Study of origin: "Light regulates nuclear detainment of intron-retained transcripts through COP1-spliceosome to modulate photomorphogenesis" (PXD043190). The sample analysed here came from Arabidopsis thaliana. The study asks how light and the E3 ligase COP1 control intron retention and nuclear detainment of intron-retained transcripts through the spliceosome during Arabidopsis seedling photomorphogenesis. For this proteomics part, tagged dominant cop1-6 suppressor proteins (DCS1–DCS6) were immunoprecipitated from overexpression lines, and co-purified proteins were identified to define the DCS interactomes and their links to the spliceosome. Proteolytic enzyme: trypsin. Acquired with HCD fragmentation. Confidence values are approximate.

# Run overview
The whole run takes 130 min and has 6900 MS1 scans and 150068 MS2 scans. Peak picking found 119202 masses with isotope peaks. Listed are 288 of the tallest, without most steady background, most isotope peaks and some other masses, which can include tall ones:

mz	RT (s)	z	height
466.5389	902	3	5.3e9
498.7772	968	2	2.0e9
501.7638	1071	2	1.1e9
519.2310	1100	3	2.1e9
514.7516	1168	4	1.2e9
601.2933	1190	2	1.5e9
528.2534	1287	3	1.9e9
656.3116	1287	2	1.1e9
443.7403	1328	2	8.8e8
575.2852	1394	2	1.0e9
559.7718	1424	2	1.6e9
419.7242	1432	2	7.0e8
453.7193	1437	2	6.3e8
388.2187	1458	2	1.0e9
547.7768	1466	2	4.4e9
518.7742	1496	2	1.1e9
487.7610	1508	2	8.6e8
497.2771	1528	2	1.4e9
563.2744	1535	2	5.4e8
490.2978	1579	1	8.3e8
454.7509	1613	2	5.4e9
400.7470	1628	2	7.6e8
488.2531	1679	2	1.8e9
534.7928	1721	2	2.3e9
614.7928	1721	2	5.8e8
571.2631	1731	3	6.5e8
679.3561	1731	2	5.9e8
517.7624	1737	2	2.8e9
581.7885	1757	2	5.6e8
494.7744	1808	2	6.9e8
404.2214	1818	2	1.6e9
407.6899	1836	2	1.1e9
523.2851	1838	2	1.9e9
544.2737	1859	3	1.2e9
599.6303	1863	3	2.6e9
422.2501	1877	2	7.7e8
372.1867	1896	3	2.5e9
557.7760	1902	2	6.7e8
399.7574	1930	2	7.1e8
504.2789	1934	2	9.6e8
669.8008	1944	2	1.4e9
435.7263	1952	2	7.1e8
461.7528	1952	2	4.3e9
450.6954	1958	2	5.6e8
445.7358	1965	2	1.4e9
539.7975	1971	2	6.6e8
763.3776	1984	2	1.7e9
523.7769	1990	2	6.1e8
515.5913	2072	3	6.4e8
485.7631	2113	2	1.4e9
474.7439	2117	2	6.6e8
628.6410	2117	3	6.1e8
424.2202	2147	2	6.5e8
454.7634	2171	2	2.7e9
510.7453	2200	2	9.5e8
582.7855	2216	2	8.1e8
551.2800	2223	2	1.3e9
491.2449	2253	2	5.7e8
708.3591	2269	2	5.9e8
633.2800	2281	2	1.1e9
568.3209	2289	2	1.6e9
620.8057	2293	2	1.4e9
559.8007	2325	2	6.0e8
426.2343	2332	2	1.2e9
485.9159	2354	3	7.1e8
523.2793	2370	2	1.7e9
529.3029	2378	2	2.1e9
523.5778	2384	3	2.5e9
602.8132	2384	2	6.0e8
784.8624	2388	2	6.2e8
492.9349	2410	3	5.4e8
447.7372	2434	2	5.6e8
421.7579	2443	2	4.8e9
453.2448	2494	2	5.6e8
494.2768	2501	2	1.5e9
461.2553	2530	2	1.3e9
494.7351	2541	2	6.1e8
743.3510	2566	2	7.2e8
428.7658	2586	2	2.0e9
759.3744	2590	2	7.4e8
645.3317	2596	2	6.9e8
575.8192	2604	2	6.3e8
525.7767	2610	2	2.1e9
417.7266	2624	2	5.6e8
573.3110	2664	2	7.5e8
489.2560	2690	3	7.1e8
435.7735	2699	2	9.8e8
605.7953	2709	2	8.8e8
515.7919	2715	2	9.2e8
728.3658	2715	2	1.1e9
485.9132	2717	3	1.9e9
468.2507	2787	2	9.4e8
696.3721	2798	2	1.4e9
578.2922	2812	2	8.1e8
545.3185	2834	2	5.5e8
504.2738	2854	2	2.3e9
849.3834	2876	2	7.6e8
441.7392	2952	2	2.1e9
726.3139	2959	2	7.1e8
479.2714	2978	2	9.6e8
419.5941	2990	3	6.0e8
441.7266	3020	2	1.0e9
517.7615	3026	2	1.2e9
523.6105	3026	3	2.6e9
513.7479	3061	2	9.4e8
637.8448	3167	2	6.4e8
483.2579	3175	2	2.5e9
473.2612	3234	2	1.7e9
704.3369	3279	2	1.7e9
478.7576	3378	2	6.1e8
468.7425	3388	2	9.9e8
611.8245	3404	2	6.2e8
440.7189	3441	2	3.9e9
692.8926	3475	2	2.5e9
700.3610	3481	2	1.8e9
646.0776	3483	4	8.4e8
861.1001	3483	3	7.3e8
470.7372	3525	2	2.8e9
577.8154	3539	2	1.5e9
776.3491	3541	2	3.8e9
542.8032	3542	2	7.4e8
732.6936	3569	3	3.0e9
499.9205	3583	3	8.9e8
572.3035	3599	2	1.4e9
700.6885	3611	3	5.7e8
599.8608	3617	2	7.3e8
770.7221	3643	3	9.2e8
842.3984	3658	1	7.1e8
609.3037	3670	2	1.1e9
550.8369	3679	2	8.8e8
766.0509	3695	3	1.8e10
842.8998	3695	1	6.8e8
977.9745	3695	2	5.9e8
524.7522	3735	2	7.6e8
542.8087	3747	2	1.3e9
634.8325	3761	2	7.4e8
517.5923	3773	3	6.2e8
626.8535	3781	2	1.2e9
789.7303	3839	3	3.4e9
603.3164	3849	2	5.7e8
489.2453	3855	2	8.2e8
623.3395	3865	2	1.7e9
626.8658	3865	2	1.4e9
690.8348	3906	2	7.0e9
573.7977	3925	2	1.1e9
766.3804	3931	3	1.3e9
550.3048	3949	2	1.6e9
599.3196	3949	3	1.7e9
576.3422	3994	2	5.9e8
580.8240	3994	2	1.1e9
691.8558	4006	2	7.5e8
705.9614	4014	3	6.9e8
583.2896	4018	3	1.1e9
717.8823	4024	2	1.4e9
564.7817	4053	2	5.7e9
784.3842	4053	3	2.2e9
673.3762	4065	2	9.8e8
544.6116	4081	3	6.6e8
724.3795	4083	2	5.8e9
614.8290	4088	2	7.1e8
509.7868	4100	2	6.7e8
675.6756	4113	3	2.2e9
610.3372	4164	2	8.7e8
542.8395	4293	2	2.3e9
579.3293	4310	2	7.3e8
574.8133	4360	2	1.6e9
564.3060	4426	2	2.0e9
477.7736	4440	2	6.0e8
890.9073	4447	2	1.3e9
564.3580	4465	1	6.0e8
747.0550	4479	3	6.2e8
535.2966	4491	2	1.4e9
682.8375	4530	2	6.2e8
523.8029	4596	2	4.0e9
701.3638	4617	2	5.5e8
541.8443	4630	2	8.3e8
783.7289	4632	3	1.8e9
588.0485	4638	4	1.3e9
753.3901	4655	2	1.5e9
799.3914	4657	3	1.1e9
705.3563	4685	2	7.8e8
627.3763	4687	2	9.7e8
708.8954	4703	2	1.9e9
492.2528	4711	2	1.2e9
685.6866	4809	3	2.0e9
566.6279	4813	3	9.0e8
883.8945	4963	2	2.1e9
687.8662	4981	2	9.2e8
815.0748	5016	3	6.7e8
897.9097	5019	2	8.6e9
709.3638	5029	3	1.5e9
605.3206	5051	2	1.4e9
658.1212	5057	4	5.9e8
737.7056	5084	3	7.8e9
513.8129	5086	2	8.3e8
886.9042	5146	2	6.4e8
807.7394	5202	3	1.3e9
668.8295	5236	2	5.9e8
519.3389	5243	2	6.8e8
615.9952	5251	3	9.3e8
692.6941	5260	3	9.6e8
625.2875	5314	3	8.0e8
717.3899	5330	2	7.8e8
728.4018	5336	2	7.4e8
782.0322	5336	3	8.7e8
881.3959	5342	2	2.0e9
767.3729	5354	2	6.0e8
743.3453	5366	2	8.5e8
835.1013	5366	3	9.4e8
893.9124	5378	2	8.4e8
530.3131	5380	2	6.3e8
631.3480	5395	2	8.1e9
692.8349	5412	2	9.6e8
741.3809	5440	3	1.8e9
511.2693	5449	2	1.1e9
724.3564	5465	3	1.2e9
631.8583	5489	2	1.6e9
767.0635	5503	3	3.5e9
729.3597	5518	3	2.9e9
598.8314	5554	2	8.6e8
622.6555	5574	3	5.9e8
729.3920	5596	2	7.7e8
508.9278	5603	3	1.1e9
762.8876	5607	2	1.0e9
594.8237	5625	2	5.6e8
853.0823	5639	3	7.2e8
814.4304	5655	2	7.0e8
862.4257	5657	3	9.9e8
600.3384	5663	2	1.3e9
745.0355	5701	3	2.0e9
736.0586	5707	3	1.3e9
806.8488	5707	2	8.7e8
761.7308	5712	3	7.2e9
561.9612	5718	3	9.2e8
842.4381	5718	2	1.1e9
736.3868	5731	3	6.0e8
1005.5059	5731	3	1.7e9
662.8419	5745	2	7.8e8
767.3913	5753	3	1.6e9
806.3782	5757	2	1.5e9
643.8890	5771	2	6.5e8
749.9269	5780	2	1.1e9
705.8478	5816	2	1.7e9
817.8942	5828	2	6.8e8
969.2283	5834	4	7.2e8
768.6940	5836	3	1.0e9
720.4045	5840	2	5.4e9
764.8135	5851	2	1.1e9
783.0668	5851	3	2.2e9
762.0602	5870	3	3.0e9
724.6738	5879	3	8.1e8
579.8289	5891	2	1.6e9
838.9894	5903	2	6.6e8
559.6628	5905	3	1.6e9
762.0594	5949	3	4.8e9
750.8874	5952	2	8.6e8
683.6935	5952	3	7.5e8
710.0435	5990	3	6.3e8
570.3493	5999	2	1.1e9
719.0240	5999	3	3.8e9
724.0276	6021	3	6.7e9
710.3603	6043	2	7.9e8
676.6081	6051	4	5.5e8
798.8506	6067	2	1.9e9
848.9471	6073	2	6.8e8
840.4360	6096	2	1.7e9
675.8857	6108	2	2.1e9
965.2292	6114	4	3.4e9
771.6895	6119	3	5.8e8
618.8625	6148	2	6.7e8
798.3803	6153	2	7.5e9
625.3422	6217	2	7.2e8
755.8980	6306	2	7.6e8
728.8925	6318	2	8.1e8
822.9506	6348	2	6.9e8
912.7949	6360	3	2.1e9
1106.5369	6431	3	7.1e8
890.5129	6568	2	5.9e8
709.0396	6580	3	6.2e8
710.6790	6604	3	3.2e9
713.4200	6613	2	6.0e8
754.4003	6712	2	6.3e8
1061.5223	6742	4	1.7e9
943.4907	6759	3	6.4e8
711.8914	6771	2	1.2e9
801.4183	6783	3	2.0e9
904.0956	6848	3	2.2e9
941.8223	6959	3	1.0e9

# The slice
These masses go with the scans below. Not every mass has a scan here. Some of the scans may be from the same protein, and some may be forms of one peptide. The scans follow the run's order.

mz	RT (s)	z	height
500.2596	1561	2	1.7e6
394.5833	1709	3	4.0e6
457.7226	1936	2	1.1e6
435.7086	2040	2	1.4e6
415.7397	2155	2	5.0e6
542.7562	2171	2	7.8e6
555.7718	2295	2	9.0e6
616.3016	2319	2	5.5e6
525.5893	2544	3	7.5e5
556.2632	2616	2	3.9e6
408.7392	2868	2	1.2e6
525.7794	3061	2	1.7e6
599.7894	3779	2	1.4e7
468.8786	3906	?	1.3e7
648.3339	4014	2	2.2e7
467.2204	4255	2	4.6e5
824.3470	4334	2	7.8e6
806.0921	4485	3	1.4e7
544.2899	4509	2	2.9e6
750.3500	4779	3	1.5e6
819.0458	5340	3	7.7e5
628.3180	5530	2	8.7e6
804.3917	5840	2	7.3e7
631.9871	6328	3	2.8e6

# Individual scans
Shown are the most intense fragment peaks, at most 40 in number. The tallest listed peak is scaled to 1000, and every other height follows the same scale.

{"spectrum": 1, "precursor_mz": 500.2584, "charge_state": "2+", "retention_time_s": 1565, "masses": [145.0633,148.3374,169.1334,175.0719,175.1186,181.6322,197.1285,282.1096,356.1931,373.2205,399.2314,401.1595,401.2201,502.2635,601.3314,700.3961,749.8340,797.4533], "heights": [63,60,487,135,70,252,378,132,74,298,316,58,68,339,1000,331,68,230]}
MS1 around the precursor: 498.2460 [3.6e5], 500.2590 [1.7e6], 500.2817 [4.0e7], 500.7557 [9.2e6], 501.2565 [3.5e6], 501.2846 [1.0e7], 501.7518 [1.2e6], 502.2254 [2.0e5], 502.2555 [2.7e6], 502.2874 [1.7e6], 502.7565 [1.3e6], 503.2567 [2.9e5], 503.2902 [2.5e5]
Annotation:
- 175.1186: y1 +R
- 373.2205: y3 +PT
- 502.2635: y4 +E
- 601.3314: y5 +V
- 700.3961: y6 +V
- 797.4533: y7 +P
- 399.2314: y7++
- 356.1931: y3-NH3
- 282.1096: b3-H2O
- 175.0719: a2
- 169.1334: internal PV-CO
- 197.1285: internal PV
Matches:
* DSPVVEPTR 0.99
Protein: ERAD-associated E3 ubiquitin-protein ligase component HRD3A (HRD3A, Q9LM25)

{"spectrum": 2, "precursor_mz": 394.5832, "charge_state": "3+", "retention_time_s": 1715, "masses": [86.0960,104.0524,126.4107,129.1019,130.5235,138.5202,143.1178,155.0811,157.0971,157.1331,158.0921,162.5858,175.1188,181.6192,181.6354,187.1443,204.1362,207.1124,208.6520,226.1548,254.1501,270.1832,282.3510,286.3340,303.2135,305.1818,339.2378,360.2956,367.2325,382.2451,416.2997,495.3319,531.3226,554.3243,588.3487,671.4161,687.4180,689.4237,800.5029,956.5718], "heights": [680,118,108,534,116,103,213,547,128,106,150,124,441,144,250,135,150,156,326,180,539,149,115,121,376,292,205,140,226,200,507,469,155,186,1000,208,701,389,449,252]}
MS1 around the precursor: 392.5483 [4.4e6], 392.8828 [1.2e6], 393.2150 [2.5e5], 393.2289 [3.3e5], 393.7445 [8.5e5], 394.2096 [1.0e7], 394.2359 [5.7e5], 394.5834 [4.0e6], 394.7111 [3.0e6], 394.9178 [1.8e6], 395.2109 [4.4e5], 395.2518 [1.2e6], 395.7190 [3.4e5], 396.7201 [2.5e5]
Annotation:
- 175.1188: y1 +R
- 303.2135: y2 +K
- 416.2997: y3 +L
- 208.6520: y3++
- 531.3226: y4 +D
- 588.3487: y5 +G
- 687.4180: y6 +V
- 800.5029: y7 +L
- 956.5718: y9 +GV
- 226.1548: b2 +KP
- 382.2451: b4 +GV
- 495.3319: b5 +L
- 158.0921: y1-NH3
- 129.1019: internal GV-CO
- 155.0811: internal PG
- 157.0971: internal GV
- 254.1501: internal PGV
- 270.1832: internal GVL
- 367.2325: internal PGVL
- 86.0960: imm L/I
Matches:
* KPGVLVGDLKR 0.99
Protein: Glycerol-3-phosphate 2-O-acyltransferase 4 (GPAT4, Q9LMM0) (or a close relative)

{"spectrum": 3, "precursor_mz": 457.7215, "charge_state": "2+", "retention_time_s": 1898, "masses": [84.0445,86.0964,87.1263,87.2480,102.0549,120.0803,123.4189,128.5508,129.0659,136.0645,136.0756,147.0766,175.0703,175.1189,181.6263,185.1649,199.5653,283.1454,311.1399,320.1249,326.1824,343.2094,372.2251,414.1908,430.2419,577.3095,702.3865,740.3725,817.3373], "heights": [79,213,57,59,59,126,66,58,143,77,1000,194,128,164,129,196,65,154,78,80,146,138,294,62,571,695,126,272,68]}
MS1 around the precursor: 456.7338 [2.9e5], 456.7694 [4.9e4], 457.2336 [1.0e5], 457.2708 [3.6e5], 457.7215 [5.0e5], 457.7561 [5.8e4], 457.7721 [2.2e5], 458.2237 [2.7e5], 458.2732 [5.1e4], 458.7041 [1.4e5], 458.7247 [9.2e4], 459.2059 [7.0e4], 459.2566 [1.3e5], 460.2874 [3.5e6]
Annotation:
- 175.1189: y1 +R
- 343.2094: y3 +PA
- 430.2419: y4 +S
- 577.3095: y5 +F
- 740.3725: y6 +Y
- 175.0703: b2 +SS
- 326.1824: y3-NH3
- 320.1249: b3-H2O
- 147.0766: a2
- 283.1454: internal YF-CO
- 311.1399: internal YF
- 120.0803: imm F
- 136.0756: imm Y
Matches:
* SSYFSPAR 0.99
Protein: KH domain-containing protein At2g38610 (At2g38610, Q9ZVI3)

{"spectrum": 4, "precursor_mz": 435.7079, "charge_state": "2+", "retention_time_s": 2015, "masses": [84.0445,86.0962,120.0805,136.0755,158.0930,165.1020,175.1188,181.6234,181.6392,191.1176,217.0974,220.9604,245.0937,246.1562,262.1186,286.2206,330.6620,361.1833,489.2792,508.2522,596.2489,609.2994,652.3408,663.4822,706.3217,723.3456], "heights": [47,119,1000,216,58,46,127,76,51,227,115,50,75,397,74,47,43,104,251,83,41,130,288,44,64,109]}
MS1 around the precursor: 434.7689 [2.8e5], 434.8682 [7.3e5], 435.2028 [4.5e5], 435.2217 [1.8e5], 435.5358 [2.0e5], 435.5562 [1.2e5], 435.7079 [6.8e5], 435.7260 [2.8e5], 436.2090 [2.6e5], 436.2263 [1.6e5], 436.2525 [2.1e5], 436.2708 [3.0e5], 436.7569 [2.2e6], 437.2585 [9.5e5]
Annotation:
- 175.1188: y1 +R
- 246.1562: y2 +A
- 361.1833: y3 +D
- 508.2522: y4 +F
- 609.2994: y5 +T
- 723.3456: y6 +N
- 262.1186: b2 +FN
- 158.0930: y1-NH3
- 706.3217: y6-NH3
- 245.0937: b2-NH3
- 120.0805: imm F
Matches:
* FNTFDAR 0.99
Protein: Oligopeptide transporter 3 (OPT3, O23482)

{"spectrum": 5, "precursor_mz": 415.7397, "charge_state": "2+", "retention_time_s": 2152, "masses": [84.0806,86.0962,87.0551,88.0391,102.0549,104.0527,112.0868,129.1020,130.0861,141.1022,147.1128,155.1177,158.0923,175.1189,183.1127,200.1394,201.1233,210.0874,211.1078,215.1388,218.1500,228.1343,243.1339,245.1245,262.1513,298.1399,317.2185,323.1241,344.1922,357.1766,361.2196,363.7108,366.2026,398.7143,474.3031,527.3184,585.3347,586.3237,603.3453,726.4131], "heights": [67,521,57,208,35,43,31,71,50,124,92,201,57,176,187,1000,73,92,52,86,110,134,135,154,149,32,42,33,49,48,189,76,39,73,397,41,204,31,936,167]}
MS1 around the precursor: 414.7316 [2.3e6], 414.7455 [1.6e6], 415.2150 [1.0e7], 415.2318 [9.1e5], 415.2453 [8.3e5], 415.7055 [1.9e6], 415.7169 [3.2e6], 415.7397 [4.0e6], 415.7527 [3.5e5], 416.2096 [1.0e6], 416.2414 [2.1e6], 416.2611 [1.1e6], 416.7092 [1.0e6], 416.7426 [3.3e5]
Annotation:
- 175.1189: y1 +R
- 262.1513: y2 +S
- 361.2196: y3 +V
- 474.3031: y4 +L
- 603.3453: y5 +E
- 228.1343: b2 +NI
- 357.1766: b3 +E
- 158.0923: y1-NH3
- 245.1245: y2-NH3
- 344.1922: y3-NH3
- 585.3347: y5-H2O
- 586.3237: y5-NH3
- 211.1078: b2-NH3
- 87.0551: a1
- 200.1394: a2
- 215.1388: internal IE-CO
- 243.1339: internal IE
- 86.0962: imm L/I
- 102.0549: imm E
- 112.0868: imm R-NH3
Matches:
* NIELVSR 0.95
Protein: Glycerol-3-phosphate 2-O-acyltransferase 4 (GPAT4, Q9LMM0) (or a close relative)

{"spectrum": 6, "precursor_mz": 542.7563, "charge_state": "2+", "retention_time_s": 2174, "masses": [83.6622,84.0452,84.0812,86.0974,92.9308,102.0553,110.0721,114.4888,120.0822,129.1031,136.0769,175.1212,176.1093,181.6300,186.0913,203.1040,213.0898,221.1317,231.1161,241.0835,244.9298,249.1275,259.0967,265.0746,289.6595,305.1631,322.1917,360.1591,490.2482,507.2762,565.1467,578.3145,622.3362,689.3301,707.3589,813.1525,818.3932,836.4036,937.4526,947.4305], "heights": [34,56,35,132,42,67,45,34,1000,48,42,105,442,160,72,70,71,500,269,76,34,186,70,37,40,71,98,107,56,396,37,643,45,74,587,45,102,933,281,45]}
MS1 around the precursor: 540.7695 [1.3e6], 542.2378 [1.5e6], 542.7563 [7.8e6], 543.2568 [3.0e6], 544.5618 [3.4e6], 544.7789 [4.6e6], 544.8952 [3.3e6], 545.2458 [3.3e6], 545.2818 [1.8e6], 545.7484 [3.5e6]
Annotation:
- 175.1212: y1 +R
- 322.1917: y2 +F
- 507.2762: y4 +GQ
- 578.3145: y5 +A
- 289.6595: y5++
- 707.3589: y6 +E
- 836.4036: y7 +E
- 937.4526: y8 +T
- 249.1275: b2 +FT
- 305.1631: y2-NH3
- 490.2482: y4-NH3
- 818.3932: y7-H2O
- 231.1161: b2-H2O
- 360.1591: b3-H2O
- 221.1317: a2
- 186.0913: internal GQ
- 241.0835: internal EE-H2O
- 259.0967: internal EE
- 84.0452: imm E-H2O
- 102.0553: imm E
- 120.0822: imm F
Matches:
* FTEEAGQFR 0.99
Protein: Isoleucine--tRNA ligase, chloroplastic/mitochondrial (OVA2, Q8RXK8)

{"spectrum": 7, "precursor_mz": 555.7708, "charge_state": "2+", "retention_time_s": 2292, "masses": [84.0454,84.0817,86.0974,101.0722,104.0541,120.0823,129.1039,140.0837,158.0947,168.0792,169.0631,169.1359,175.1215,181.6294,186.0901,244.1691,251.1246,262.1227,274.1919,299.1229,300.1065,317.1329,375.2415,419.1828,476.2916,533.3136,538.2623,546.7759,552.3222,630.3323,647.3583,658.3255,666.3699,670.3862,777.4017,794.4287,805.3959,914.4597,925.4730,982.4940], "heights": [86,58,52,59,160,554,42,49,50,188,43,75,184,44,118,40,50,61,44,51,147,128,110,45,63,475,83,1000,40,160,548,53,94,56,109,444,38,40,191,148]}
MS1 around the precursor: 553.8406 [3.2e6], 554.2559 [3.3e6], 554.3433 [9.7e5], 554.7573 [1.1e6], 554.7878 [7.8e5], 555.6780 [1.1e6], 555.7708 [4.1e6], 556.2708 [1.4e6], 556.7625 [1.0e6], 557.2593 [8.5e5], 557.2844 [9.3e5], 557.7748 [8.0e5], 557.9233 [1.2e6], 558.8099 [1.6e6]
Annotation:
- 175.1215: y1 +R
- 274.1919: y2 +V
- 375.2415: y3 +T
- 476.2916: y4 +T
- 533.3136: y5 +G
- 647.3583: y6 +N
- 794.4287: y7 +F
- 925.4730: y8 +M
- 982.4940: y9 +G
- 186.0901: b2 +QG
- 317.1329: b3 +M
- 630.3323: y6-NH3
- 777.4017: y7-NH3
- 168.0792: b2-H2O
- 169.0631: b2-NH3
- 299.1229: b3-H2O
- 300.1065: b3-NH3
- 101.0722: a1
- 158.0947: a2
- 546.7759: prec-H2O++
- 262.1227: internal FN
- 84.0454: imm Q-NH3
- 104.0541: imm M
- 120.0823: imm F
Matches:
* QGMFNGTTVR 0.99
Protein: Glycerol-3-phosphate 2-O-acyltransferase 4 (GPAT4, Q9LMM0) (or a close relative)

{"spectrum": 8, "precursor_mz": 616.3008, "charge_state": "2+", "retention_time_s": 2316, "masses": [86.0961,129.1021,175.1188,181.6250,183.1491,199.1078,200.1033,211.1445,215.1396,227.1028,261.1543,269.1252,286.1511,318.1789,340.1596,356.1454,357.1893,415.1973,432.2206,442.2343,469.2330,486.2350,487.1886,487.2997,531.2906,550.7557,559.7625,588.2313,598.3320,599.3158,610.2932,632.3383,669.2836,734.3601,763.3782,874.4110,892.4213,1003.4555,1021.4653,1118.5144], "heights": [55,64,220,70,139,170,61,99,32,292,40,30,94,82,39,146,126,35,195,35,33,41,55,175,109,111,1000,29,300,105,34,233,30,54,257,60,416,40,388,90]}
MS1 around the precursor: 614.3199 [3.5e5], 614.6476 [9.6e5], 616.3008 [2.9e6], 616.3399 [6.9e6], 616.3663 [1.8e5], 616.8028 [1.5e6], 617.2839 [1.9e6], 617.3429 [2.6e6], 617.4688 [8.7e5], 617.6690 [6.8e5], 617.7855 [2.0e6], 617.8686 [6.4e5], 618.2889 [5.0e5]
Annotation:
- 261.1543: y3 +GGK
- 318.1789: y4 +G
- 432.2206: y5 +N
- 531.2906: y6 +V
- 632.3383: y7 +T
- 763.3782: y8 +M
- 892.4213: y9 +E
- 1021.4653: y10 +E
- 1118.5144: y11 +P
- 559.7625: y11++
- 211.1445: b2 +LP
- 469.2330: b4 +EE
- 129.1021: y1-H2O
- 415.1973: y5-NH3
- 874.4110: y9-H2O
- 1003.4555: y10-H2O
- 550.7557: y11-H2O++
- 183.1491: a2
- 199.1078: internal PE-CO
- 227.1028: internal PE
- 356.1454: internal PEE
- 487.1886: internal PEEM
- 588.2313: internal PEEMT
- 86.0961: imm L/I
Matches:
* LPEEMTVNGGGK 0.99
Protein: Glycerol-3-phosphate 2-O-acyltransferase 4 (GPAT4, Q9LMM0) (or a close relative)

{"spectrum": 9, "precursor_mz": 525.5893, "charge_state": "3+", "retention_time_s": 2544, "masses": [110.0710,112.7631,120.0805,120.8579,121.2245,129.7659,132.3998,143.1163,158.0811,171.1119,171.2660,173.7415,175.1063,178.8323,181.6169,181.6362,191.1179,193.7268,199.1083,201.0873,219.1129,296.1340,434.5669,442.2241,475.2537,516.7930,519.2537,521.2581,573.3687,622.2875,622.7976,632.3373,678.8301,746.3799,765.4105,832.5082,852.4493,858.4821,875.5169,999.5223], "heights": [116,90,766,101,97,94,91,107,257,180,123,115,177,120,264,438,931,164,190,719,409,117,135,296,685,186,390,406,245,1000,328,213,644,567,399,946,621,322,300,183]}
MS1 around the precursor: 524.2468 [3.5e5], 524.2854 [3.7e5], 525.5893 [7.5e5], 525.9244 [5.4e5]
Annotation:
- 519.2537: y4
- 632.3373: y5 +I
- 746.3799: y6 +N
- 442.2241: y7++ +H
- 521.2581: y9++ +TG
- 622.2875: y11++ +SD
- 678.8301: y12++ +L
- 219.1129: b2 +AF
- 191.1179: a2
- 296.1340: internal TGH
- 110.0710: imm H
- 120.0805: imm F
Matches:
* AFLSDTGHNISQER 0.99
Protein: RNA-binding (RRM/RBD/RNP motifs) family protein (At3g21100, A0A1I9LQK5)

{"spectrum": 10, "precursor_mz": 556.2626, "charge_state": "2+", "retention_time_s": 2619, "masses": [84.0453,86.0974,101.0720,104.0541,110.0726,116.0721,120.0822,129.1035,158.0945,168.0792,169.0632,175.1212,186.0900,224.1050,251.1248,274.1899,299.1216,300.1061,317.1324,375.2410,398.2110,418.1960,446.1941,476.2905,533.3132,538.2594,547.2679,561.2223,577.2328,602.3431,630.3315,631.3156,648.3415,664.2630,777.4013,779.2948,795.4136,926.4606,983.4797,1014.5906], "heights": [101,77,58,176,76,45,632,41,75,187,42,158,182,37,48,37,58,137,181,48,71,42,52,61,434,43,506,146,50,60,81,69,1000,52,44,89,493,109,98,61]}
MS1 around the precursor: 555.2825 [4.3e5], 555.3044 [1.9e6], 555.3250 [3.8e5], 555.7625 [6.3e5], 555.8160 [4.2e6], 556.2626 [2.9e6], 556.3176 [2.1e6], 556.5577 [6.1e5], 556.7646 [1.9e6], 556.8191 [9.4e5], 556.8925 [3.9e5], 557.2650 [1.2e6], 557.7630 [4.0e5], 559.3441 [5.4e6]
Against scan 7, this peptide measures about 0.98 Da heavier. The peaks in common include scan 7's b2, b3, y1, y2, y3, y4 and y5. Shifted by that mass: that scan's y6 to 648.3415, y7 to 795.4136, y8 to 926.4606, y9 to 983.4797.
Annotation:
- 175.1212: y1 +R
- 274.1899: y2 +V
- 375.2410: y3 +T
- 476.2905: y4 +T
- 533.3132: y5 +G
- 648.3415: y6 +N[+0.9840]
- 795.4136: y7 +F
- 398.2110: y7++
- 926.4606: y8 +M
- 983.4797: y9 +G
- 186.0900: b2 +QG
- 317.1324: b3 +M
- 630.3315: y6-H2O
- 631.3156: y6-NH3
- 777.4013: y7-H2O
- 168.0792: b2-H2O
- 169.0632: b2-NH3
- 299.1216: b3-H2O
- 300.1061: b3-NH3
- 446.1941: b4-H2O
- 561.2223: b5-H2O
- 101.0720: a1
- 158.0945: a2
- 547.2679: prec-H2O++
- 84.0453: imm Q-NH3
- 104.0541: imm M
- 120.0822: imm F
Matches:
* QGMFN[+0.9840]GTTVR 0.99
Protein: Glycerol-3-phosphate 2-O-acyltransferase 4 (GPAT4, Q9LMM0) (or a close relative)

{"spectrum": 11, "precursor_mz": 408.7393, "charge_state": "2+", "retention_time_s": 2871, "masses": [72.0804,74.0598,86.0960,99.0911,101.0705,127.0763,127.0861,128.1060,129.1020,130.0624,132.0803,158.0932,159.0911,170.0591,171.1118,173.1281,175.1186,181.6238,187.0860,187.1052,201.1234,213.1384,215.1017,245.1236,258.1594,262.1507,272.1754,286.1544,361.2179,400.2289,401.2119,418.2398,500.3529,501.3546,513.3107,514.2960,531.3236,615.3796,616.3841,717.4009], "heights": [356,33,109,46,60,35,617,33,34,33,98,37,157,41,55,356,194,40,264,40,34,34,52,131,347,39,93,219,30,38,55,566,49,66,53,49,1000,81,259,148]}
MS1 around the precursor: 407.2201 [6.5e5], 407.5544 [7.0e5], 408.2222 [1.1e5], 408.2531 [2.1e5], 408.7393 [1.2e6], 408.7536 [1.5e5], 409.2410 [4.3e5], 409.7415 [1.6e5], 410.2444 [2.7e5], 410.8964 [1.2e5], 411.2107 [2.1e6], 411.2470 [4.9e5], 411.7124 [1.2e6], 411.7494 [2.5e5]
Annotation:
- 175.1186: y1 +R
- 262.1507: y2 +S
- 361.2179: y3 +V
- 418.2398: y4 +G
- 531.3236: y5 +I
- 717.4009: y6 +W
- 286.1544: b2 +VW
- 158.0932: y1-NH3
- 245.1236: y2-NH3
- 401.2119: y4-NH3
- 513.3107: y5-H2O
- 514.2960: y5-NH3
- 258.1594: a2
- 400.2289: prec-NH3++
- 171.1118: internal IG
- 187.1052: internal VS
- 72.0804: imm V
- 86.0960: imm L/I
- 159.0911: imm W
Matches:
* VWIGVSR 0.99
Protein: Isoleucine--tRNA ligase, chloroplastic/mitochondrial (OVA2, Q8RXK8)

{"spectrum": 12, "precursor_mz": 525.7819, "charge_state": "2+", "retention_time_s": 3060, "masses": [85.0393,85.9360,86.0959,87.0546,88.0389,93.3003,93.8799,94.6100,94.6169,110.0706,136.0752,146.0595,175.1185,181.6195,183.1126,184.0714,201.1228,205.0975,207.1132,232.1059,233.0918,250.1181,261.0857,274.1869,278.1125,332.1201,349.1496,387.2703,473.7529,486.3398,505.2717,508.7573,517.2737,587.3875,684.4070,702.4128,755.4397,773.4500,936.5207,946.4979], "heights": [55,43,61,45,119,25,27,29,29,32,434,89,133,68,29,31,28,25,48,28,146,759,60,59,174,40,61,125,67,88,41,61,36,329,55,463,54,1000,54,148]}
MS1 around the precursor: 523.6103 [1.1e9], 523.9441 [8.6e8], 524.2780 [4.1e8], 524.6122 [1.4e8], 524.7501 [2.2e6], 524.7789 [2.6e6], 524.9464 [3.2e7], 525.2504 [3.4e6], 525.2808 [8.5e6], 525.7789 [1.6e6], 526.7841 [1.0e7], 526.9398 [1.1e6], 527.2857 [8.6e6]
Annotation:
- 175.1185: y1 +R
- 274.1869: y2 +V
- 387.2703: y3 +L
- 486.3398: y4 +V
- 587.3875: y5 +T
- 702.4128: y6 +D
- 773.4500: y7 +A
- 936.5207: y8 +Y
- 278.1125: b2 +NY
- 349.1496: b3 +A
- 684.4070: y6-H2O
- 755.4397: y7-H2O
- 261.0857: b2-NH3
- 332.1201: b3-NH3
- 87.0546: a1
- 250.1181: a2
- 517.2737: prec-NH3++
- 183.1126: internal TV-H2O
- 201.1228: internal TV
- 86.0959: imm L/I
- 88.0389: imm D
- 136.0752: imm Y
Matches:
* NYADTVLVR 0.99
Protein: ERAD-associated E3 ubiquitin-protein ligase component HRD3A (HRD3A, Q9LM25)

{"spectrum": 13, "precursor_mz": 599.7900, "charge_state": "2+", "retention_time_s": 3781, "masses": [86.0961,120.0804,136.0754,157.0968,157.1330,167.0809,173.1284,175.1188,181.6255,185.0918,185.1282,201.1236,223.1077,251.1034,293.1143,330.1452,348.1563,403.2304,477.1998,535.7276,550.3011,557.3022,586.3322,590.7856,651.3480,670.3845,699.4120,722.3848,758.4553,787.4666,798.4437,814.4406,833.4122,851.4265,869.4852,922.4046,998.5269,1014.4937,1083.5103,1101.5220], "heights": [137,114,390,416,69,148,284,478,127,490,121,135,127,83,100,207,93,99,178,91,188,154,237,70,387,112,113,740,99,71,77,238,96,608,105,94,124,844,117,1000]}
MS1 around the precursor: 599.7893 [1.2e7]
Annotation:
- 175.1188: y1 +R
- 403.2304: y3 +LD
- 550.3011: y4 +F
- 651.3480: y5 +T
- 722.3848: y6 +A
- 851.4265: y7 +E
- 1014.4937: y8 +Y
- 1101.5220: y9 +S
- 185.0918: b2 +PS
- 348.1563: b3 +Y
- 477.1998: b4 +E
- 833.4122: y7-H2O
- 1083.5103: y9-H2O
- 167.0809: b2-H2O
- 330.1452: b3-H2O
- 157.0968: a2
- 590.7856: prec-H2O++
- 223.1077: internal SY-CO
- 251.1034: internal SY
- 293.1143: internal YE
- 86.0961: imm L/I
- 120.0804: imm F
- 136.0754: imm Y
Matches:
* PSYEATFLDR 0.99
Protein: Glycerol-3-phosphate 2-O-acyltransferase 4 (GPAT4, Q9LMM0) (or a close relative)

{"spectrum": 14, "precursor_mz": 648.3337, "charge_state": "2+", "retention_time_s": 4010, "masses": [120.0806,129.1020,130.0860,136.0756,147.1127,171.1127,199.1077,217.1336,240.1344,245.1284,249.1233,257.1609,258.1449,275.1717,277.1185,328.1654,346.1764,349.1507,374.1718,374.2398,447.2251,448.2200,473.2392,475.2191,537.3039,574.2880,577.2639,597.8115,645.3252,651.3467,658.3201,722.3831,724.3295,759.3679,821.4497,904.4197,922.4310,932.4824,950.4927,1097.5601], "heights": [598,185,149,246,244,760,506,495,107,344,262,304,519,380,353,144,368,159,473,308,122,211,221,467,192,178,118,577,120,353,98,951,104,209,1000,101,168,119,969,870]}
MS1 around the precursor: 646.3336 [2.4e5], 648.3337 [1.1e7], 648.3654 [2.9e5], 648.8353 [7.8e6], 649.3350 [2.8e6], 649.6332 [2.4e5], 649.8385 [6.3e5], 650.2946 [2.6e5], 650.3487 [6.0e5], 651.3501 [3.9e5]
Annotation:
- 147.1127: y1 +K
- 275.1717: y2 +Q
- 374.2398: y3 +V
- 537.3039: y4 +Y
- 651.3467: y5 +N
- 722.3831: y6 +A
- 821.4497: y7 +V
- 950.4927: y8 +E
- 1097.5601: y9 +F
- 597.8115: y10++ +P
- 199.1077: b2 +TP
- 346.1764: b3 +F
- 475.2191: b4 +E
- 574.2880: b5 +V
- 645.3252: b6 +A
- 759.3679: b7 +N
- 922.4310: b8 +Y
- 129.1020: y1-H2O
- 130.0860: y1-NH3
- 257.1609: y2-H2O
- 258.1449: y2-NH3
- 932.4824: y8-H2O
- 328.1654: b3-H2O
- 904.4197: b8-H2O
- 171.1127: a2
- 447.2251: a4
- 217.1336: internal PF-CO
- 245.1284: internal PF
- 249.1233: internal FE-CO
- 277.1185: internal FE
- 349.1507: internal ANY
- 374.1718: internal PFE
- 448.2200: internal VANY
- 473.2392: internal PFEV
- 658.3201: internal PFEVAN
- 120.0806: imm F
- 136.0756: imm Y
Matches:
* TPFEVANYVQK 0.99
Protein: Glycerol-3-phosphate 2-O-acyltransferase 4 (GPAT4, Q9LMM0)

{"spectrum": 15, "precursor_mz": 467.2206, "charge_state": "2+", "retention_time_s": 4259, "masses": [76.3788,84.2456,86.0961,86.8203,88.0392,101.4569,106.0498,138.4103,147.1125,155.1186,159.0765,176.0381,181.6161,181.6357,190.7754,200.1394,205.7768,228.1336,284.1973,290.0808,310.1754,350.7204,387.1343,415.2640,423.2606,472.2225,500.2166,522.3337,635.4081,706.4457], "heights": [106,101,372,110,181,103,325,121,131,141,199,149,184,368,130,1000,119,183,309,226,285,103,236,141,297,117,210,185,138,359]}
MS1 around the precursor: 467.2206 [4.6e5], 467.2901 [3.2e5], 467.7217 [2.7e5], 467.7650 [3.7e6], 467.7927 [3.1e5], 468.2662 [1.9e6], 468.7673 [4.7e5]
Annotation: -
Matches: not identified

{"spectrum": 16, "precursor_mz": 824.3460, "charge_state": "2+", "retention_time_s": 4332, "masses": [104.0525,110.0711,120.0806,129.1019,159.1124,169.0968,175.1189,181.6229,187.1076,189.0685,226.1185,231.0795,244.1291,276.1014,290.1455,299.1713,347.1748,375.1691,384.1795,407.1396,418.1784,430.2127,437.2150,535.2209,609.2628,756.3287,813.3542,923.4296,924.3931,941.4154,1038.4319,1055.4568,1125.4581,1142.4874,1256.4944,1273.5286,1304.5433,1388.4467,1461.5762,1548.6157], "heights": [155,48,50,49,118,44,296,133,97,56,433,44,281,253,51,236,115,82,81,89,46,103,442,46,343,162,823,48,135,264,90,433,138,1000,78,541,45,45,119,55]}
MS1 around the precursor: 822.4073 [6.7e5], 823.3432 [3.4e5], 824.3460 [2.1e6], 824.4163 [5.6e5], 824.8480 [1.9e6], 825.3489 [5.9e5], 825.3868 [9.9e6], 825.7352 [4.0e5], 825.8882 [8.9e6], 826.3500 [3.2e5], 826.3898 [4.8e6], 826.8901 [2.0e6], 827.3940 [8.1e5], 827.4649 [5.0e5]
Annotation:
- 175.1189: y1 +R
- 290.1455: y2 +D
- 437.2150: y3 +F
- 609.2628: y5 +GD
- 756.3287: y6 +F
- 813.3542: y7 +G
- 941.4154: y8 +Q
- 1055.4568: y9 +N
- 1142.4874: y10 +S
- 1273.5286: y11 +M
- 1461.5762: y13 +GM
- 1548.6157: y14 +S
- 187.1076: b2 +VS
- 244.1291: b3 +G
- 375.1691: b4 +M
- 535.2209: y4-NH3
- 924.3931: y8-NH3
- 1038.4319: y9-NH3
- 1125.4581: y10-NH3
- 1256.4944: y11-NH3
- 169.0968: b2-H2O
- 226.1185: b3-H2O
- 159.1124: a2
- 347.1748: a4
- 189.0685: internal GM
- 276.1014: internal SGM
- 407.1396: internal SGMM
- 104.0525: imm M
- 120.0806: imm F
Matches:
* VSGMMSNQGFGDFDR 0.99
Protein: KH domain-containing protein At2g38610 (At2g38610, Q9ZVI3)

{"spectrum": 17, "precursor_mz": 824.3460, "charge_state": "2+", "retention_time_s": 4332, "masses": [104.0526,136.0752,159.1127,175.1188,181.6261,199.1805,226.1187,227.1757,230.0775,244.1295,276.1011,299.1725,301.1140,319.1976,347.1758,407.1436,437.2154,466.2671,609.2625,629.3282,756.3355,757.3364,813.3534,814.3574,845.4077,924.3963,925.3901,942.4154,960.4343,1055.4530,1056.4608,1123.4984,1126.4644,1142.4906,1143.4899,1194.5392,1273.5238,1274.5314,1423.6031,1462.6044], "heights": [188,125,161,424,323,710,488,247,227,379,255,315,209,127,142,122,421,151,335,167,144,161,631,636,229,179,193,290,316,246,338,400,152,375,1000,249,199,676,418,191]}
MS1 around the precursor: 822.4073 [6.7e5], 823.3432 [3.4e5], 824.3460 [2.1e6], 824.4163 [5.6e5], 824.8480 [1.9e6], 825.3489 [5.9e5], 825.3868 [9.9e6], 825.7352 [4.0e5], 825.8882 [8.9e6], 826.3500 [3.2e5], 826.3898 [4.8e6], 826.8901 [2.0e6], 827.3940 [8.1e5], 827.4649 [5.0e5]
The same precursor as scan 16 and at about the same time. The peaks in common include that scan's y1, y3, y5, y6, y7, y9, y10 and y11.
Annotation:
- 175.1188: y1 +R
- 437.2154: y3 +FD
- 609.2625: y5 +GD
- 756.3355: y6 +F
- 813.3534: y7 +G
- 1055.4530: y9 +NQ
- 1142.4906: y10 +S
- 1273.5238: y11 +M
- 244.1295: b3 +VSG
- 924.3963: y8-NH3
- 226.1187: b3-H2O
- 159.1127: a2
- 276.1011: internal SGM
- 407.1436: internal SGMM
- 104.0526: imm M
- 814.3574: y7 isotope
Matches:
* VSGMMSNQGFGDFDR 0.99
Protein: KH domain-containing protein At2g38610 (At2g38610, Q9ZVI3)

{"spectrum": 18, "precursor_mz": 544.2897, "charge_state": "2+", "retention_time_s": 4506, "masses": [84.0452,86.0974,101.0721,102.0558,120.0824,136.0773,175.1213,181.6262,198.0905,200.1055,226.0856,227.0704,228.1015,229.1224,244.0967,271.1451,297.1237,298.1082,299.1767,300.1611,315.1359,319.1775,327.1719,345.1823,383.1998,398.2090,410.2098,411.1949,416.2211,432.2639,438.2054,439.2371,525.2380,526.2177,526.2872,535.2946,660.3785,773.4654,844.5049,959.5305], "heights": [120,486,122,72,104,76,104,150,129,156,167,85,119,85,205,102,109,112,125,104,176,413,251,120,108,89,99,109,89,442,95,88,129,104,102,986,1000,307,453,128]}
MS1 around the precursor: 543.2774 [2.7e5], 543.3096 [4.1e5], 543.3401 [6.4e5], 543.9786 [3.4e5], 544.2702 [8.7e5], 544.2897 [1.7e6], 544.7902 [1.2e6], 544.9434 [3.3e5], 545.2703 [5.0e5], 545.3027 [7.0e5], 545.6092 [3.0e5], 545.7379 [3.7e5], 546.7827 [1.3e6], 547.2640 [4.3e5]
Annotation:
- 175.1213: y1 +R
- 319.1775: y3 +SG
- 432.2639: y4 +I
- 660.3785: y6 +DL
- 773.4654: y7 +L
- 844.5049: y8 +A
- 959.5305: y9 +D
- 244.0967: b2 +QD
- 315.1359: b3 +A
- 226.0856: b2-H2O
- 227.0704: b2-NH3
- 297.1237: b3-H2O
- 298.1082: b3-NH3
- 410.2098: b4-H2O
- 411.1949: b4-NH3
- 525.2380: b5-H2O
- 526.2177: b5-NH3
- 101.0721: a1
- 535.2946: prec-H2O++
- 229.1224: internal LD
- 300.1611: internal DAL
- 84.0452: imm Q-NH3
- 86.0974: imm L/I
Matches:
* QDALDLISGR 0.99
Protein: Phosphoinositide phosphatase SAC8 (SAC8, Q96328)

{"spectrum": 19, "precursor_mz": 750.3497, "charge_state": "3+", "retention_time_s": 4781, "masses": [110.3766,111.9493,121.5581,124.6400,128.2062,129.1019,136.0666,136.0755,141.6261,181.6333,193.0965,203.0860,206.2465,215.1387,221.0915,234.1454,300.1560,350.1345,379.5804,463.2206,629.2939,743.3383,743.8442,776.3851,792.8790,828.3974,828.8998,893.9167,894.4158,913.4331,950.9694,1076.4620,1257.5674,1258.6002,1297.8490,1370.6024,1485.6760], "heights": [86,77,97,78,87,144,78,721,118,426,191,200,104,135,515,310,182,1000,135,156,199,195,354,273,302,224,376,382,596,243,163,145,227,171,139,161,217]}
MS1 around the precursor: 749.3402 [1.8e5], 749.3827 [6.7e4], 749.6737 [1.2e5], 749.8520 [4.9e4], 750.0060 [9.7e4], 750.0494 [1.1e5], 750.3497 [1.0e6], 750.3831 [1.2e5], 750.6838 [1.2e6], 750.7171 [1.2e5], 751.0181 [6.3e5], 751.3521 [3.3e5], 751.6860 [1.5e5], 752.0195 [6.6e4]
Annotation:
- 234.1454: y2 +SK
- 776.3851: y8
- 913.4331: y9 +H
- 1257.5674: y12 +TDQ
- 629.2939: y12++
- 1485.6760: y14 +DL
- 743.3383: y14++
- 792.8790: y15++ +V
- 828.3974: y16++ +A
- 893.9167: y17++ +M
- 221.0915: b2 +YG
- 350.1345: b3 +E
- 463.2206: b4 +I
- 129.1019: y1-H2O
- 193.0965: a2
- 203.0860: internal MA
- 215.1387: internal LT
- 300.1560: internal GEI
- 136.0755: imm Y
- 828.8998: y16++ isotope
- 894.4158: y17++ isotope
Matches:
* YGEIMAVDLTDQHGDEGALSK 0.99
Protein: Phosphoinositide phosphatase SAC8 (SAC8, Q96328)

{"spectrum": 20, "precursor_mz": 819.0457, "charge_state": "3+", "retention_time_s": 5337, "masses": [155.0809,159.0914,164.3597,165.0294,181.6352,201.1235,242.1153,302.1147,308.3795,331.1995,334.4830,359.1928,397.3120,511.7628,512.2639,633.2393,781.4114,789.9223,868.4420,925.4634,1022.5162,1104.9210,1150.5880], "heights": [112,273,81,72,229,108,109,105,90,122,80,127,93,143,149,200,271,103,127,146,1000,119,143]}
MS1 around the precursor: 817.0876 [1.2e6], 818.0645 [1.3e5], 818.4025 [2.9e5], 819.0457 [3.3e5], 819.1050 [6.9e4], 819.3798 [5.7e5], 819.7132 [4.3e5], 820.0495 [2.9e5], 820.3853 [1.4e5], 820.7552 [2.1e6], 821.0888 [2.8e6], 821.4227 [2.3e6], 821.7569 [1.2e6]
Annotation:
- 781.4114: y7
- 868.4420: y8 +S
- 925.4634: y9 +G
- 1022.5162: y10 +P
- 511.7628: y10++
- 201.1235: b2 +LS
- 359.1928: b4 +GT
- 331.1995: a4
- 155.0809: internal PG
- 242.1153: internal PGS
- 302.1147: internal DW
- 633.2393: internal PGMTMD
- 159.0914: imm W
- 512.2639: y10++ isotope
Matches:
* LSGTPGMTMDWQGAPGSPSSYTVK 0.90
Protein: KH domain-containing protein At2g38610 (At2g38610, Q9ZVI3)

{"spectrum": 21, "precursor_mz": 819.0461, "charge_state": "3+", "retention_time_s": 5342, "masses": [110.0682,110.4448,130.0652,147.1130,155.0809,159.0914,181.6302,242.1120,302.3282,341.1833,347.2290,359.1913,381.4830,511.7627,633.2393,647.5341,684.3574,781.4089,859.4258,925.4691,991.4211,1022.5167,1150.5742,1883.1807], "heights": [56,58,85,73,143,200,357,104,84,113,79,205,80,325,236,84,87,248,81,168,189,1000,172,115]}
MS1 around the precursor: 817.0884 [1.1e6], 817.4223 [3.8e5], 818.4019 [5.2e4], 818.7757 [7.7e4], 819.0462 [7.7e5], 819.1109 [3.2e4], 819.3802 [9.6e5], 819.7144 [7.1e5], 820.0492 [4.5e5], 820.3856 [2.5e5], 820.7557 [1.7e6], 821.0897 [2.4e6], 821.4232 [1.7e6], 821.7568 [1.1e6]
Same precursor as scan 20 and at about the same time. Recurring here: scan 20's b4, y7, y9, y10 and y10++.
Annotation:
- 147.1130: y1 +K
- 347.2290: y3 +TV
- 684.3574: y6 +SSY
- 781.4089: y7 +P
- 925.4691: y9 +GS
- 1022.5167: y10 +P
- 511.7627: y10++
- 1150.5742: y12 +GA
- 359.1913: b4
- 991.4211: b10
- 341.1833: b4-H2O
- 155.0809: internal PG
- 242.1120: internal PGS
- 633.2393: internal PGMTMD
- 159.0914: imm W
Matches:
* LSGTPGMTMDWQGAPGSPSSYTVK 0.90
Protein: KH domain-containing protein At2g38610 (At2g38610, Q9ZVI3)

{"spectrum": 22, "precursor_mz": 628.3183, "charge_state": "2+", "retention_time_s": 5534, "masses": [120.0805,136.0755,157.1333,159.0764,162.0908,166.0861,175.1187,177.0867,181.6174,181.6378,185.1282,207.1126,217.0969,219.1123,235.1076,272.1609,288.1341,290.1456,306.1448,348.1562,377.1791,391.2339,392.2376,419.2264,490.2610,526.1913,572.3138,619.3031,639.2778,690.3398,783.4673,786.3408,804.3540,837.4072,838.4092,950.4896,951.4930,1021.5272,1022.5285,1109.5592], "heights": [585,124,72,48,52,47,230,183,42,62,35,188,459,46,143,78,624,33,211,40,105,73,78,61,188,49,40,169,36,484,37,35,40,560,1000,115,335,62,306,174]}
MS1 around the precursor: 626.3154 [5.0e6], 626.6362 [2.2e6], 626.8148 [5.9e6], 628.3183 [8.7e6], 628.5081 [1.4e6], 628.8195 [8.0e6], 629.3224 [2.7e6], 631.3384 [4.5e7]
Annotation:
- 175.1187: y1 +R
- 290.1456: y2 +D
- 377.1791: y3 +S
- 490.2610: y4 +L
- 619.3031: y5 +E
- 690.3398: y6 +A
- 837.4072: y7 +F
- 950.4896: y8 +L
- 1021.5272: y9 +A
- 235.1076: b2 +FS
- 306.1448: b3 +A
- 419.2264: b4 +L
- 217.0969: b2-H2O
- 288.1341: b3-H2O
- 207.1126: a2
- 391.2339: a4
- 157.1333: internal AL-CO
- 159.0764: internal SA
- 185.1282: internal AL
- 219.1123: internal FA
- 272.1609: internal SAL
- 348.1562: internal FAE
- 120.0805: imm F
Matches:
* FSALFAELSDR 0.99
Protein: Glycerol-3-phosphate 2-O-acyltransferase 4 (GPAT4, Q9LMM0) (or a close relative)

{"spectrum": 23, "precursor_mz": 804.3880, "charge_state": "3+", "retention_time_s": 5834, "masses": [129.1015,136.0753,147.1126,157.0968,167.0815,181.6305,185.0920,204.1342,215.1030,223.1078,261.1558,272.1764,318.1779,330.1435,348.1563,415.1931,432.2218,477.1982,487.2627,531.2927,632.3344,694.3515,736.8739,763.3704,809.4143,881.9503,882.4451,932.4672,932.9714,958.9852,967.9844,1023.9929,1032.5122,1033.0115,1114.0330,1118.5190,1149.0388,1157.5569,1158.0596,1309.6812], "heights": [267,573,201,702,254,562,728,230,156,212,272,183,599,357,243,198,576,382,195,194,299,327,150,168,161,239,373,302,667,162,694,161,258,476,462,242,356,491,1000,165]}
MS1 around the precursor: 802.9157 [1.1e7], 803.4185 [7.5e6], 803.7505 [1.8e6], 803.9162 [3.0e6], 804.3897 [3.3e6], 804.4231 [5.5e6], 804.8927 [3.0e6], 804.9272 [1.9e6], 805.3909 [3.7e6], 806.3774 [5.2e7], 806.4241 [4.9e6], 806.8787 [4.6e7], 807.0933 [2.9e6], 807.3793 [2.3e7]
Against scan 8, this peptide measures about 1179.56 Da heavier. Recurring here: that scan's y3, y4, y5, y6, y7, y8 and y11.
Annotation:
- 147.1126: y1 +K
- 204.1342: y2 +G
- 261.1558: y3 +G
- 318.1779: y4 +G
- 432.2218: y5 +N
- 531.2927: y6 +V
- 632.3344: y7 +T
- 763.3704: y8 +M
- 1118.5190: y11 +PEE
- 694.3515: y13++ +RL
- 881.9503: y16++ +FLD
- 932.4672: y17++ +T
- 967.9844: y18++ +A
- 1032.5122: y19++ +E
- 1114.0330: y20++ +Y
- 1157.5569: y21++ +S
- 185.0920: b2 +PS
- 348.1563: b3 +Y
- 477.1982: b4 +E
- 129.1015: y1-H2O
- 415.1931: y5-NH3
- 958.9852: y18-H2O++
- 1023.9929: y19-NH3++
- 1149.0388: y21-NH3++
- 167.0815: b2-H2O
- 330.1435: b3-H2O
- 157.0968: a2
- 136.0753: imm Y
- 882.4451: y16++ isotope
- 932.9714: y17++ isotope
- 1033.0115: y19++ isotope
- 1158.0596: y21++ isotope
Matches:
* PSYEATFLDRLPEEMTVNGGGK 0.99
Protein: Glycerol-3-phosphate 2-O-acyltransferase 4 (GPAT4, Q9LMM0) (or a close relative)

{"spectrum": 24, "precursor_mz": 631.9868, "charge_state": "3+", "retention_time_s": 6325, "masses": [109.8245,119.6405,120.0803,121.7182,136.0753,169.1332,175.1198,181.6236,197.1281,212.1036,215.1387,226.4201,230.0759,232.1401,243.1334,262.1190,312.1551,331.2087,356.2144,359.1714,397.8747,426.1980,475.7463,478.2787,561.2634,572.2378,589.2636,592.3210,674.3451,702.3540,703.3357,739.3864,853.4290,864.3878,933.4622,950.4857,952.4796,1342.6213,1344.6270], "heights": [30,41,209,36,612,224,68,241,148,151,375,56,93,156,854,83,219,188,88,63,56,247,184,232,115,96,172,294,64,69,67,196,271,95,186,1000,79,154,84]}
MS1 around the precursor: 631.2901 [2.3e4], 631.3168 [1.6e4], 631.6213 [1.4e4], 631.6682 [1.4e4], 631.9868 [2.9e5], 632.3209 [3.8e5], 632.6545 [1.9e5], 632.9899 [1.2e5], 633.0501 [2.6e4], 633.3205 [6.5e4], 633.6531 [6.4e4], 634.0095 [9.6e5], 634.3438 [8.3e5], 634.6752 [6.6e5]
Annotation:
- 175.1198: y1 +R
- 232.1401: y2 +G
- 331.2087: y3 +V
- 478.2787: y4 +F
- 592.3210: y5 +N
- 739.3864: y6 +F
- 853.4290: y7 +N
- 950.4857: y8 +P
- 475.7463: y8++
- 1342.6213: y11 +DNY
- 243.1334: b2 +LE
- 356.2144: b3 +I
- 933.4622: y8-NH3
- 215.1387: a2
- 169.1332: internal PV-CO
- 197.1281: internal PV
- 212.1036: internal PN
- 230.0759: internal DN
- 262.1190: internal NF
- 312.1551: internal PVD
- 359.1714: internal PNF
- 426.1980: internal PVDN
- 589.2636: internal PVDNY
- 120.0803: imm F
- 136.0753: imm Y
Matches:
* LEIPVDNYPNFNFVGR 0.99
Protein: KH domain-containing protein At2g38610 (At2g38610, Q9ZVI3)

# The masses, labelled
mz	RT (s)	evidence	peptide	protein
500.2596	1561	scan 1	DSPVVEPTR	HRD3A
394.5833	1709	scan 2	KPGVLVGDLKR	GPAT4 (or a close relative)
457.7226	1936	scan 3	SSYFSPAR	At2g38610
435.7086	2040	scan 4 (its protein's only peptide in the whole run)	FNTFDAR	OPT3 (rests on one peptide)
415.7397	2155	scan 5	NIELVSR	GPAT4 (or a close relative)
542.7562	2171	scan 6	FTEEAGQFR	OVA2
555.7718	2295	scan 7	QGMFNGTTVR	GPAT4 (or a close relative)
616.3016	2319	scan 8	LPEEMTVNGGGK	GPAT4 (or a close relative)
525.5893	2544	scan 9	AFLSDTGHNISQER	RNA-binding (RRM/RBD/RNP motifs) family protein (A0A1I9LQK5)
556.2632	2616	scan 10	QGMFN[+0.9840]GTTVR	GPAT4 (or a close relative)
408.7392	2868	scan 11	VWIGVSR	OVA2
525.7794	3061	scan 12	NYADTVLVR	HRD3A
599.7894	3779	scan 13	PSYEATFLDR	GPAT4 (or a close relative)
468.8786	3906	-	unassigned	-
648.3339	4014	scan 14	TPFEVANYVQK	GPAT4
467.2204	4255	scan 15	unassigned	-
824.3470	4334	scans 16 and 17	VSGMMSNQGFGDFDR	At2g38610
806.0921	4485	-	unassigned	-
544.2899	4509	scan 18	QDALDLISGR	SAC8
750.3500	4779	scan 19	YGEIMAVDLTDQHGDEGALSK	SAC8
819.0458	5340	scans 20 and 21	LSGTPGMTMDWQGAPGSPSSYTVK	At2g38610
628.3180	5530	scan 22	FSALFAELSDR	GPAT4 (or a close relative)
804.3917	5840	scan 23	PSYEATFLDRLPEEMTVNGGGK	GPAT4 (or a close relative)
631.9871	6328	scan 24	LEIPVDNYPNFNFVGR	At2g38610

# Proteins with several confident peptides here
- Scans 1 and 12: 2 peptides of ERAD-associated E3 ubiquitin-protein ligase component HRD3A (HRD3A, Q9LM25). These scans cover residues 199-207 and 593-601 of its 678 residues.
- Scans 2, 5, 7, 8, 10, 13, 14, 22 and 23: 8 peptides of Glycerol-3-phosphate 2-O-acyltransferase 4 (GPAT4, Q9LMM0). These scans cover residues 93-99, 169-179, 387-397, 407-416 and 432-464 of its 503 residues. 7 of the peptides could also come from a close relative.
- Scans 3, 16, 17, 20, 21 and 24: 4 peptides of KH domain-containing protein At2g38610 (At2g38610, Q9ZVI3). These scans cover residues 8-15, 64-78, 112-135 and 140-155 of its 286 residues.
- Scans 6 and 11: 2 peptides of Isoleucine--tRNA ligase, chloroplastic/mitochondrial (OVA2, Q8RXK8). These scans cover residues 484-492 and 1038-1044 of its 1093 residues.
- Scans 18 and 19: 2 peptides of Phosphoinositide phosphatase SAC8 (SAC8, Q96328). These scans cover residues 305-325 and 496-505 of its 588 residues.